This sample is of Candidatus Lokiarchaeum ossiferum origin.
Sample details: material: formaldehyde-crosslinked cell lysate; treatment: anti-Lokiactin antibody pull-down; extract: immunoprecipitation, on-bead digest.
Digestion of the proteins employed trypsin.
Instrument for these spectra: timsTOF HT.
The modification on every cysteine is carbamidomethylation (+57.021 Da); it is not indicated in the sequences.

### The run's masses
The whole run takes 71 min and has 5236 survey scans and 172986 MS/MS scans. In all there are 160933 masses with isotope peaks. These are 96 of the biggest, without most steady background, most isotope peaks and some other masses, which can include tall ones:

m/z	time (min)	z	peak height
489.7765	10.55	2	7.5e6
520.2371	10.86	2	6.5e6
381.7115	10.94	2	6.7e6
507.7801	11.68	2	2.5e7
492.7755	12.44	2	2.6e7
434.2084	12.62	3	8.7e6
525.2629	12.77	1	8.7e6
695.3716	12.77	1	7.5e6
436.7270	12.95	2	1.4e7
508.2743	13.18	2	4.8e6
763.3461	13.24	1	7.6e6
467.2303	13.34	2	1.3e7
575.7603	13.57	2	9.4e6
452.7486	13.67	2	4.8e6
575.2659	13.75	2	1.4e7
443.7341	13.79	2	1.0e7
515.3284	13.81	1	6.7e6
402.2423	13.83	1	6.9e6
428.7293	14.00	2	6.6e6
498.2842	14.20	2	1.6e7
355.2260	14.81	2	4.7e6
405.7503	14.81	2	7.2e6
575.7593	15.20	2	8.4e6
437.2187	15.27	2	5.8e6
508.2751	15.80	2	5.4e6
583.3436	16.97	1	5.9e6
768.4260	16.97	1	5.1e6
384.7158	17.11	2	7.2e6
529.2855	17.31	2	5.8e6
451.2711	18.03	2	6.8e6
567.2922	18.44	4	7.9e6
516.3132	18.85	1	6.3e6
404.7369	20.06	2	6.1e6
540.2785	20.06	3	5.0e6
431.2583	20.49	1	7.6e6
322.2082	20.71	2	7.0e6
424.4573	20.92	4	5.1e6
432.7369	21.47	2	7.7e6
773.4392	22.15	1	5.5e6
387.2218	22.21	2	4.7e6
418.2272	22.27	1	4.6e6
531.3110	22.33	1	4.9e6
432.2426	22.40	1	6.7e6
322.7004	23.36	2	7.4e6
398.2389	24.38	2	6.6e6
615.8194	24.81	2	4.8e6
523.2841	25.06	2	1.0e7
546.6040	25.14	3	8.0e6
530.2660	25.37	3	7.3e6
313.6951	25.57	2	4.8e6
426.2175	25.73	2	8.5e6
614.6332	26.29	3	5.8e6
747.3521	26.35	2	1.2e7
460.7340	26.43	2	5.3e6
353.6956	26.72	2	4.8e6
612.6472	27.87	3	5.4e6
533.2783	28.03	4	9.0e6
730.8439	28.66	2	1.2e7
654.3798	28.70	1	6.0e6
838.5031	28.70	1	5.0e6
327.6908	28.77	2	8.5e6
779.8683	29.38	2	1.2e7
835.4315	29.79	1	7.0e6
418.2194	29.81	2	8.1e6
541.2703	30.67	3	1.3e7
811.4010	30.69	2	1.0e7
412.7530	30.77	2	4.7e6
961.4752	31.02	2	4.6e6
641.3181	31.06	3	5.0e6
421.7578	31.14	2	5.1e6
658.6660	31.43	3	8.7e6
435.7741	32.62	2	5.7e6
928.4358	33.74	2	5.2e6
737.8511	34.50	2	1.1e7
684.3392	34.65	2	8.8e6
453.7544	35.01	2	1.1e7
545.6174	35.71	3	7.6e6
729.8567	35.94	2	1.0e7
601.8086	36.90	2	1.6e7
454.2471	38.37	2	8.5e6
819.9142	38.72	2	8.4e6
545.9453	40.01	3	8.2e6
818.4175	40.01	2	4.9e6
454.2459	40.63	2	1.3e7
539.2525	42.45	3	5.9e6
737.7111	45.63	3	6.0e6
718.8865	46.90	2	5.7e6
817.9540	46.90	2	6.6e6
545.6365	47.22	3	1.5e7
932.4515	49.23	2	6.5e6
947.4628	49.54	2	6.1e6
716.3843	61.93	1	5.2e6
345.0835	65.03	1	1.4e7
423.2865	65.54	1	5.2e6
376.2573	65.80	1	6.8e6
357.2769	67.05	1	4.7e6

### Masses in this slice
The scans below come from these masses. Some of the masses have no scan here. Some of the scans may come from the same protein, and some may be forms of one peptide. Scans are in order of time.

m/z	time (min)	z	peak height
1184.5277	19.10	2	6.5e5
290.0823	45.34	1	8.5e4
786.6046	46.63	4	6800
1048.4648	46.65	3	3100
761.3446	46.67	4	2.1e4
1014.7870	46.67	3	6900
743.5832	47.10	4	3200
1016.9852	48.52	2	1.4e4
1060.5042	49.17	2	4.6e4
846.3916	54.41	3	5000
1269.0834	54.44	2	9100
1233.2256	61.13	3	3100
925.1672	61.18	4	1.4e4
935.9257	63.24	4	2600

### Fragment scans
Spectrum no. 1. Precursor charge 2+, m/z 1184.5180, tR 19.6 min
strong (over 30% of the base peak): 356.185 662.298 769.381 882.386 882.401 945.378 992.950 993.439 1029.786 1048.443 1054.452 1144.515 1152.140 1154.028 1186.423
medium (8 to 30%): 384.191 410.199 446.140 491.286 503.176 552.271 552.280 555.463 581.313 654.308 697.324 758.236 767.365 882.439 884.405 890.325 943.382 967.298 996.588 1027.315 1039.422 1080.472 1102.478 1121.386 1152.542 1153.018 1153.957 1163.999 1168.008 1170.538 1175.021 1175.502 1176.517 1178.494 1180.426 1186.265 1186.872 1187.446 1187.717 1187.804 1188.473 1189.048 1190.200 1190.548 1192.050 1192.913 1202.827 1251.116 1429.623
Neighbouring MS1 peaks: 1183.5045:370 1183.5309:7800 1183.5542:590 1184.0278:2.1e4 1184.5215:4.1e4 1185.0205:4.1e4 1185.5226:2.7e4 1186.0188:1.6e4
Match: APNTPASGAN[+0.9840]GDGSM[+15.9949]SQ[+0.9840]TQSGSTVK
Estimated probability: 45%
Other candidates: APNTPASGAN[+0.9840]GDGSM[+15.9949]SQTQ[+0.9840]SGSTVK 30%; another sequence or form 25%
Protein: Protease 1 (P15636, Achromobacter lyticus), a common contaminant, if the peptide is right
Marked peaks under the best match:
491.29 → y5+
1170.54 → y11+
1429.62 → y14+
384.19 → b4+
552.28 → b6+
767.37 → b9+
882.40 → b10+
1054.45 → b12+

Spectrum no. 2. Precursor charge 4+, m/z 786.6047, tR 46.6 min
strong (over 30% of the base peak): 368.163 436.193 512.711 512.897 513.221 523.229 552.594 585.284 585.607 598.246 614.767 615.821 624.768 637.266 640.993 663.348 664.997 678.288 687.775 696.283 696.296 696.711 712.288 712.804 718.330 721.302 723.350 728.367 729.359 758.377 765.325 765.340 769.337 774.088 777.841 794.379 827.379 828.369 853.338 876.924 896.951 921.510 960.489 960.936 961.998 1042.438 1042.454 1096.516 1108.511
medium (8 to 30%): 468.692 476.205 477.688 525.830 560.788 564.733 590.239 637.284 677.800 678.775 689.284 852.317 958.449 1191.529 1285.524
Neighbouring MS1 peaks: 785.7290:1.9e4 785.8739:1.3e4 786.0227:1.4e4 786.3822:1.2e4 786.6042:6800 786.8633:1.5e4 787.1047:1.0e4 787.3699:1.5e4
Match: TAHHCGMGTASTAASIVVYWNYQNSTCR
Estimated probability: 90%
Protein: Protease 1 (P15636, Achromobacter lyticus), a common contaminant
Marked peaks:
436.19 → y3+
523.23 → y4+
637.27 → y5+
765.33 → y6+
1042.44 → y8+
614.77 → y9++
696.30 → y10++
852.32 → b8+
512.71 → b10++
721.30 → b15++
777.84 → b16++
827.38 → b17++
876.92 → b18++
958.45 → b19++
1108.51 → b21++
687.78 → y10-NH3++
712.29 → b15-H2O++

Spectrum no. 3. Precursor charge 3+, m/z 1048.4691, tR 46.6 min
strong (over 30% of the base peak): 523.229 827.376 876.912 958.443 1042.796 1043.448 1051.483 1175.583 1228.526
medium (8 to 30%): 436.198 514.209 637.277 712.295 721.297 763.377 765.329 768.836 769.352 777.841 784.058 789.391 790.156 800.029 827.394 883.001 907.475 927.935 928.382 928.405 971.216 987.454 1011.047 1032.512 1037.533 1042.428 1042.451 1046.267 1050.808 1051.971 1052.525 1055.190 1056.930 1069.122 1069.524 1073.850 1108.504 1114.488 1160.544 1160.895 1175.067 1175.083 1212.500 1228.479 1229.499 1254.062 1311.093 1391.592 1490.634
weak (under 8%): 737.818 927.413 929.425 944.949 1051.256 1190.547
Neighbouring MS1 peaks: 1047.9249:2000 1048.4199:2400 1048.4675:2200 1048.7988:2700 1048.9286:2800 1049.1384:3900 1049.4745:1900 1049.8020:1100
Same neutral mass as scan 2, at another charge and at about the same time. Shared peaks include scan 2's b18++, b19++, b21++, y3+, y4+, y5+, y6+ and y8+.
Match: TAHHCGMGTASTAASIVVYWNYQNSTCR
Estimated probability: 90%
Protein: Protease 1 (P15636, Achromobacter lyticus), a common contaminant
Marked peaks:
436.20 → y3+
523.23 → y4+
637.28 → y5+
765.33 → y6+
928.41 → y7+
1042.43 → y8+
1228.53 → y9+
1391.59 → y10+
1490.63 → y11+
1175.07 → y21++
1212.50 → b12+
721.30 → b15++
777.84 → b16++
827.38 → b17++
876.91 → b18++
958.44 → b19++
1051.48 → b20++
1108.50 → b21++
1254.06 → b23++
1311.09 → b24++
1051.97 → y18-NH3++
712.30 → b15-H2O++
768.84 → b16-H2O++
1042.45 → precursor-H2O+++
1042.80 → precursor-NH3+++

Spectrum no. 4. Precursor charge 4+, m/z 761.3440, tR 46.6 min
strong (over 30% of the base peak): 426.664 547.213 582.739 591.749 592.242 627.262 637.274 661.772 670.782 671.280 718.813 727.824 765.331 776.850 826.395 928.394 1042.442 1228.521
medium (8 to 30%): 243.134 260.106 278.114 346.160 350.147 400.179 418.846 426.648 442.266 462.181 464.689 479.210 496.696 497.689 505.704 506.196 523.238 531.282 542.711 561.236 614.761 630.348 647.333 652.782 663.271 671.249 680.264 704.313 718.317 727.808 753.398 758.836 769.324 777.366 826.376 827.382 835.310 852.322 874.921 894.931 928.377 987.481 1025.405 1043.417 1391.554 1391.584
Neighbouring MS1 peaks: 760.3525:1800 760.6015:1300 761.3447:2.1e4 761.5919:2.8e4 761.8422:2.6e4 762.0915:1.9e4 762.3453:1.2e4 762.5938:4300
Compared with scan 3, this peptide measures about 101.04 Da lighter. The two peak together, so the shorter may have broken off the longer in the ion source. Shared peaks include scan 3's y4+, y5+, y6+, y7+, y8+, y9+ and y10+. Moved by the same mass, divided by the ion's charge: scan 3's b15++ to 670.78 (b14++ here), b17++ to 776.85 (b16++ here), b18++ to 826.40 (b17++ here).
Match: AHHCGMGTASTAASIVVYWNYQNSTCR
Estimated probability: 99%
Protein: Protease 1 (P15636, Achromobacter lyticus), a common contaminant
Marked peaks:
523.24 → y4+
637.27 → y5+
765.33 → y6+
928.39 → y7+
1042.44 → y8+
1228.52 → y9+
614.76 → y9++
1391.58 → y10+
346.16 → b3+
506.20 → b4+
852.32 → b8+
426.66 → b8++
462.18 → b9++
505.70 → b10++
591.75 → b12++
627.26 → b13++
670.78 → b14++
776.85 → b16++
826.40 → b17++
1025.41 → y8-NH3+
496.70 → b10-H2O++
547.21 → b11-H2O++
582.74 → b12-H2O++
661.77 → b14-H2O++
718.32 → b15-H2O++
278.11 → NY internal
671.28 → b14++ iso1

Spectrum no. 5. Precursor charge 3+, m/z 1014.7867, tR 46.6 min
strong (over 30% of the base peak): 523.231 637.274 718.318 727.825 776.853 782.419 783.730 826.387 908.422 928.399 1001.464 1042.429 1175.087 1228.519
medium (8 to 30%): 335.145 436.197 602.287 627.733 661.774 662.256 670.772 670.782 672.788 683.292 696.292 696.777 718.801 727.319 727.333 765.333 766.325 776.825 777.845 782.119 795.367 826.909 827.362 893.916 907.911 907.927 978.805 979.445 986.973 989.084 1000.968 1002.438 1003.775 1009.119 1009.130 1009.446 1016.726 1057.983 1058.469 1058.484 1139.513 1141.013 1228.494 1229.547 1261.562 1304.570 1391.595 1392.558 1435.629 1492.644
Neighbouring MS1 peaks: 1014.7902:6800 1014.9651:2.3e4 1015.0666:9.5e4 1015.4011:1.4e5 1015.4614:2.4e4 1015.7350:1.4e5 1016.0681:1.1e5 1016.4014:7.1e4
The same neutral mass as scan 4, at another charge and at about the same time. Shared peaks include that scan's b17++, y4+, y5+, y6+, y7+, y8+, y9+ and y10+.
Match: AHHCGMGTASTAASIVVYWNYQNSTCR
Estimated probability: 90%
Protein: Protease 1 (P15636, Achromobacter lyticus), a common contaminant
Marked peaks:
335.15 → y2+
436.20 → y3+
523.23 → y4+
637.27 → y5+
765.33 → y6+
928.40 → y7+
1042.43 → y8+
1228.52 → y9+
1391.60 → y10+
696.29 → y10++
795.37 → y12++
670.78 → b14++
727.32 → b15++
776.85 → b16++
826.39 → b17++
907.93 → b18++
1000.97 → b19++
1057.98 → b20++
1139.51 → b21++
661.77 → b14-H2O++
1435.63 → b15-H2O+
718.32 → b15-H2O++
1009.12 → precursor-NH3+++
727.83 → b15++ iso1
1009.45 → precursor-NH3+++ iso1
1058.48 → b20++ iso1

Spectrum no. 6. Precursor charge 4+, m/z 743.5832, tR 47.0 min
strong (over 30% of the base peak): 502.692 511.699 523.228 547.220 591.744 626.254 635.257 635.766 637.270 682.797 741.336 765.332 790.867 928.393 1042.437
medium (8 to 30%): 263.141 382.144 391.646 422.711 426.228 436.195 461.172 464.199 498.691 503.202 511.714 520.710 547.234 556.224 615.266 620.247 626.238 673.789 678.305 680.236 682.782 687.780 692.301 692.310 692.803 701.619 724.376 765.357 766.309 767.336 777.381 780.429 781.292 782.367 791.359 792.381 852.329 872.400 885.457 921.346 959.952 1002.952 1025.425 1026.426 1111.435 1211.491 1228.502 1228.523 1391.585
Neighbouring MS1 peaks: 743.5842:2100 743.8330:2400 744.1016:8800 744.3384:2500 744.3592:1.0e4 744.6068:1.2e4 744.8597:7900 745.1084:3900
Relative to scan 5, this peptide measures about 71.03 Da lighter. Shared peaks include scan 5's y3+, y4+, y5+, y6+, y7+, y8+, y9+ and y10+. Moved by the same mass, divided by the ion's charge: scan 5's b14++ to 635.26 (b13++ here), b16++ to 741.34 (b15++ here), b17++ to 790.87 (b16++ here), b18++ to 872.40 (b17++ here).
Match: HHCGMGTASTAASIVVYWNYQNSTCR
Estimated probability: 99%
Protein: Protease 1 (P15636, Achromobacter lyticus), a common contaminant
Marked peaks:
436.20 → y3+
523.23 → y4+
637.27 → y5+
765.33 → y6+
928.39 → y7+
1042.44 → y8+
1228.52 → y9+
1391.59 → y10+
680.24 → b6+
781.29 → b7+
852.33 → b8+
520.71 → b10++
1111.44 → b11+
556.22 → b11++
591.74 → b12++
635.26 → b13++
741.34 → b15++
790.87 → b16++
872.40 → b17++
620.25 → y5-NH3+
1025.43 → y8-NH3+
1211.49 → y9-NH3+
687.78 → y10-NH3++
382.14 → b7-H2O++
921.35 → b9-H2O+
461.17 → b9-H2O++
511.70 → b10-H2O++
547.22 → b11-H2O++
626.25 → b13-H2O++
682.80 → b14-H2O++
263.14 → VY internal
1026.43 → y8-NH3+ iso1

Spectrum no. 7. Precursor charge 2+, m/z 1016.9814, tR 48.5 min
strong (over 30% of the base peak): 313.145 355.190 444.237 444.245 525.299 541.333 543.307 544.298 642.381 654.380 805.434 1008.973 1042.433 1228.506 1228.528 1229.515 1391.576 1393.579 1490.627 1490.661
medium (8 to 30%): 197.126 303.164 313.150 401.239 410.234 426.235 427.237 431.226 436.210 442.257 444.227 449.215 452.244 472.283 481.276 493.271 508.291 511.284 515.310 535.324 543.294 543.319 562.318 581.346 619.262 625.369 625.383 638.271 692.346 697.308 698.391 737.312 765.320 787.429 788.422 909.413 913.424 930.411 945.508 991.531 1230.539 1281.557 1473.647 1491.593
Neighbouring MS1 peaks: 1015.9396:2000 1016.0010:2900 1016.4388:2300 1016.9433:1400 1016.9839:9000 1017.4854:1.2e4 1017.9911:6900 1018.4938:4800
Compared with scan 6, this peptide measures about 938.36 Da lighter. Recurring here: that scan's y6+, y8+, y9+ and y10+.
Match: TAASIVVYWNYQNSTCR
Estimated probability: 90%
Protein: Protease 1 (P15636, Achromobacter lyticus), a common contaminant
Marked peaks:
765.32 → y6+
1042.43 → y8+
1228.51 → y9+
1391.58 → y10+
1490.66 → y11+
444.25 → b5+
543.32 → b6+
642.38 → b7+
805.43 → b8+
991.53 → b9+
619.26 → y5-H2O+
1473.65 → y11-NH3+
737.31 → y11-NH3++
313.15 → b4-H2O+
426.24 → b5-H2O+
525.30 → b6-H2O+
787.43 → b8-H2O+
449.22 → VYW internal
1229.52 → y9+ iso1

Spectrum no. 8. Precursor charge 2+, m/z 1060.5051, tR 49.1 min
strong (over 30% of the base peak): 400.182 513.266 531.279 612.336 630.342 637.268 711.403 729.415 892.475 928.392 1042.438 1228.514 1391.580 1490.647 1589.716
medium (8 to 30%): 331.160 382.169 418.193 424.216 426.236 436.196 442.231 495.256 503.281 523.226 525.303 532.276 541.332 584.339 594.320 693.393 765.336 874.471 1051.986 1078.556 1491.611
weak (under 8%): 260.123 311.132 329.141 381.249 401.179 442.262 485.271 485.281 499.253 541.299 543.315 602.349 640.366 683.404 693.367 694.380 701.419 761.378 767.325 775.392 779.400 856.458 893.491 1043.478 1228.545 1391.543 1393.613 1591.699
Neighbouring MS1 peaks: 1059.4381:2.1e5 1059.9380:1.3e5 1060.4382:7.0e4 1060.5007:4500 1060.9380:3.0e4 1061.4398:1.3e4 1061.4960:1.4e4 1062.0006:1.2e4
Relative to scan 7, this peptide measures about 87.05 Da heavier. Recurring here: that scan's y6+, y8+, y9+, y10+ and y11+. Shifted by that mass: that scan's b5+ to 531.28 (b6+ here), b7+ to 729.42 (b8+ here), b8+ to 892.48 (b9+ here), b9+ to 1078.56 (b10+ here).
Match: STAASIVVYWNYQNSTCR
Estimated probability: 99%
Protein: Protease 1 (P15636, Achromobacter lyticus), a common contaminant
Marked peaks:
436.20 → y3+
523.23 → y4+
637.27 → y5+
765.34 → y6+
928.39 → y7+
1042.44 → y8+
1228.51 → y9+
1391.58 → y10+
1490.65 → y11+
1589.72 → y12+
260.12 → b3+
331.16 → b4+
418.19 → b5+
531.28 → b6+
630.34 → b7+
729.42 → b8+
892.48 → b9+
1078.56 → b10+
400.18 → b5-H2O+
513.27 → b6-H2O+
612.34 → b7-H2O+
711.40 → b8-H2O+
874.47 → b9-H2O+
503.28 → a6+
602.35 → a7+
701.42 → a8+
1051.99 → precursor-NH3++

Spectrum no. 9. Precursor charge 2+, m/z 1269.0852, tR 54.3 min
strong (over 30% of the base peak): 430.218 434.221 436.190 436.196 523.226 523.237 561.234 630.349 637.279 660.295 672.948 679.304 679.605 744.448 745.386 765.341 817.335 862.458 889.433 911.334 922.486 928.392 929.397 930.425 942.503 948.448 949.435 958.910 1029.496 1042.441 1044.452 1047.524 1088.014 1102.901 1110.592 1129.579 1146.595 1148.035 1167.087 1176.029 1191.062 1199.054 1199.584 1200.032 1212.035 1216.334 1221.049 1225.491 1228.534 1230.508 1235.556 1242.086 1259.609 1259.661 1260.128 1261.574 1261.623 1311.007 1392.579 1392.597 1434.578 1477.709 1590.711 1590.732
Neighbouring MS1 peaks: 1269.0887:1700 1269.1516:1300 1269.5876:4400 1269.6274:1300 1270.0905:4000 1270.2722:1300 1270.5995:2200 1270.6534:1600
Against scan 8, the neutral mass is about 417.16 Da heavier. The peaks in common include that scan's y3+, y4+, y5+, y6+, y7+, y8+ and y9+. Shifted by that mass: that scan's b6+ to 948.45 (b11+ here), b7+ to 1047.52 (b12+ here), b8+ to 1146.60 (b13+ here).
Match: GMGTASTAASIVVYWNYQNSTCR
Estimated probability: 90%
Protein: Protease 1 (P15636, Achromobacter lyticus), a common contaminant
Marked peaks:
436.20 → y3+
523.23 → y4+
637.28 → y5+
765.34 → y6+
928.39 → y7+
1042.44 → y8+
1228.53 → y9+
948.45 → b11+
1047.52 → b12+
1146.60 → b13+
817.34 → b10-H2O+
930.43 → b11-H2O+
1029.50 → b12-H2O+
1477.71 → b15-H2O+
929.40 → y7+ iso1

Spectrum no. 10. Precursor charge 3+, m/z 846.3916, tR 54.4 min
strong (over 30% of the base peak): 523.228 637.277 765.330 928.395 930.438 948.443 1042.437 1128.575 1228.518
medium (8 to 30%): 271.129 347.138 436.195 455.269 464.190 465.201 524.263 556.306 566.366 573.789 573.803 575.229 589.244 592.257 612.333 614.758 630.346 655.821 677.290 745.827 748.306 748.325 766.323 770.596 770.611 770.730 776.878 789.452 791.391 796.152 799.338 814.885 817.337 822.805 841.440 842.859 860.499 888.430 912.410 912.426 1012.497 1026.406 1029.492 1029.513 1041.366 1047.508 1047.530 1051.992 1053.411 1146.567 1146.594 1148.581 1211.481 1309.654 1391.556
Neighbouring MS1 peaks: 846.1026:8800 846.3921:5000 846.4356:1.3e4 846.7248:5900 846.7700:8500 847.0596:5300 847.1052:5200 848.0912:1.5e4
Same neutral mass as scan 9, at another charge and at about the same time. Shared peaks include scan 9's b13+, y3+, y4+, y5+, y6+, y7+, y8+ and y9+.
Match: GMGTASTAASIVVYWNYQNSTCR
Estimated probability: 99%
Protein: Protease 1 (P15636, Achromobacter lyticus), a common contaminant
Marked peaks:
436.20 → y3+
523.23 → y4+
637.28 → y5+
765.33 → y6+
928.40 → y7+
1042.44 → y8+
1228.52 → y9+
614.76 → y9++
1391.56 → y10+
745.83 → y11++
347.14 → b4+
677.29 → b8+
748.33 → b9+
948.44 → b11+
1047.51 → b12+
1146.59 → b13+
1309.65 → b14+
748.31 → y6-NH3+
1211.48 → y9-NH3+
1051.99 → y18-NH3++
817.34 → b10-H2O+
930.44 → b11-H2O+
1029.51 → b12-H2O+
1128.58 → b13-H2O+
464.19 → YWN internal

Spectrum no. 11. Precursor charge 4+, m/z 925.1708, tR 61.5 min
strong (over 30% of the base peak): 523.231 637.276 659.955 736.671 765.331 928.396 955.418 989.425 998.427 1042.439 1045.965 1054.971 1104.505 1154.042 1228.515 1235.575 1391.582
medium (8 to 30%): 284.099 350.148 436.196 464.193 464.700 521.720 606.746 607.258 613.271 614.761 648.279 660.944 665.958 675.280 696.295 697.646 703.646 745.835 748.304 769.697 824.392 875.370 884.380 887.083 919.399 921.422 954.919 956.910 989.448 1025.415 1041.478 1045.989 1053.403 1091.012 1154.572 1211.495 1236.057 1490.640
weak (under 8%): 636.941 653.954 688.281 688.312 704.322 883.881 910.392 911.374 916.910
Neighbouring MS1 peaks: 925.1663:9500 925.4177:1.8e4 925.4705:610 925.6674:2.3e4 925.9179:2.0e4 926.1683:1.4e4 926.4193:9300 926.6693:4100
Compared with scan 2, this peptide measures about 554.26 Da heavier. Shared peaks include scan 2's y3+, y4+, y5+, y6+, y8+, y9++ and y10++. Moved by the same mass, divided by the ion's charge: that scan's b15++ to 998.43 (b19++ here), b16++ to 1054.97 (b20++ here), b17++ to 1104.51 (b21++ here), b18++ to 1154.04 (b22++ here), b19++ to 1235.58 (b23++ here).
Match: MYFLTAHHCGMGTASTAASIVVYWNYQNSTCR
Estimated probability: 90%
Protein: Protease 1 (P15636, Achromobacter lyticus), a common contaminant
Marked peaks:
436.20 → y3+
523.23 → y4+
637.28 → y5+
765.33 → y6+
928.40 → y7+
464.70 → y7++
1042.44 → y8+
521.72 → y8++
1228.52 → y9+
614.76 → y9++
1391.58 → y10+
696.30 → y10++
1490.64 → y11+
745.84 → y11++
675.28 → b11++
883.88 → b16++
919.40 → b17++
613.27 → b17+++
954.92 → b18++
636.94 → b18+++
998.43 → b19++
665.96 → b19+++
1054.97 → b20++
703.65 → b20+++
1104.51 → b21++
736.67 → b21+++
1154.04 → b22++
769.70 → b22+++
1235.58 → b23++
748.30 → y6-NH3+
910.39 → y7-H2O+
911.37 → y7-NH3+
1025.42 → y8-NH3+
1211.50 → y9-NH3+
989.43 → b19-H2O++
1045.97 → b20-H2O++
350.15 → YW internal
464.19 → YWN internal
884.38 → b16++ iso1
955.42 → b18++ iso1

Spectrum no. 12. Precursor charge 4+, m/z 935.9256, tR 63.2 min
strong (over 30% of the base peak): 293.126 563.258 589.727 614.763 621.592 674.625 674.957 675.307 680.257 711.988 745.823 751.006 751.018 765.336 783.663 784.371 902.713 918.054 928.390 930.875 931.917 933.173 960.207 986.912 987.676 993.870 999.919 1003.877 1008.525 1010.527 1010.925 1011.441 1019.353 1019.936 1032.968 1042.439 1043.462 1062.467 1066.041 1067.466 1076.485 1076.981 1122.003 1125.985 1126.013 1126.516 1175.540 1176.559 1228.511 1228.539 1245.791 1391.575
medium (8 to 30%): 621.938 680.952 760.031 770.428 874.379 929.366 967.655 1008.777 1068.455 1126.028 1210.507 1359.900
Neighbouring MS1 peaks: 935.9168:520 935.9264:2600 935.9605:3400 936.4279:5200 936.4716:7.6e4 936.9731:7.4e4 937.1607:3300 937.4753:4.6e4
Match: not identified

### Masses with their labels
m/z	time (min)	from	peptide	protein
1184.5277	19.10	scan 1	APNTPASGAN[+0.9840]GDGSM[+15.9949]SQ[+0.9840]TQSGSTVK (only a guess)	Protease 1 (P15636) of Achromobacter lyticus, a contaminant, if the peptide is right
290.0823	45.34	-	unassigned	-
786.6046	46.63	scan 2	TAHHCGMGTASTAASIVVYWNYQNSTCR	Protease 1 (P15636) of Achromobacter lyticus, a contaminant
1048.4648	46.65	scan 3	TAHHCGMGTASTAASIVVYWNYQNSTCR	Protease 1 (P15636) of Achromobacter lyticus, a contaminant
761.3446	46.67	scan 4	AHHCGMGTASTAASIVVYWNYQNSTCR	Protease 1 (P15636) of Achromobacter lyticus, a contaminant
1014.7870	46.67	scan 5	AHHCGMGTASTAASIVVYWNYQNSTCR	Protease 1 (P15636) of Achromobacter lyticus, a contaminant
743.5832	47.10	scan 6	HHCGMGTASTAASIVVYWNYQNSTCR	Protease 1 (P15636) of Achromobacter lyticus, a contaminant
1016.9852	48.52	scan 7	TAASIVVYWNYQNSTCR	Protease 1 (P15636) of Achromobacter lyticus, a contaminant
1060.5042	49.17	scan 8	STAASIVVYWNYQNSTCR	Protease 1 (P15636) of Achromobacter lyticus, a contaminant
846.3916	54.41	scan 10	GMGTASTAASIVVYWNYQNSTCR	Protease 1 (P15636) of Achromobacter lyticus, a contaminant
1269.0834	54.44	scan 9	GMGTASTAASIVVYWNYQNSTCR	Protease 1 (P15636) of Achromobacter lyticus, a contaminant
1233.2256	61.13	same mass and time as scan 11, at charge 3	MYFLTAHHCGMGTASTAASIVVYWNYQNSTCR	Protease 1 (P15636) of Achromobacter lyticus, a contaminant
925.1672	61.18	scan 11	MYFLTAHHCGMGTASTAASIVVYWNYQNSTCR	Protease 1 (P15636) of Achromobacter lyticus, a contaminant
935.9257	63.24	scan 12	unassigned	-

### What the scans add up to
- Scans 2, 3, 4, 5, 6, 7, 8, 9, 10 and 11: 7 peptides of Protease 1 (P15636, Achromobacter lyticus), a common contaminant. These scans cover residues 255-286 of its 653 residues. Scan 1 may belong here too.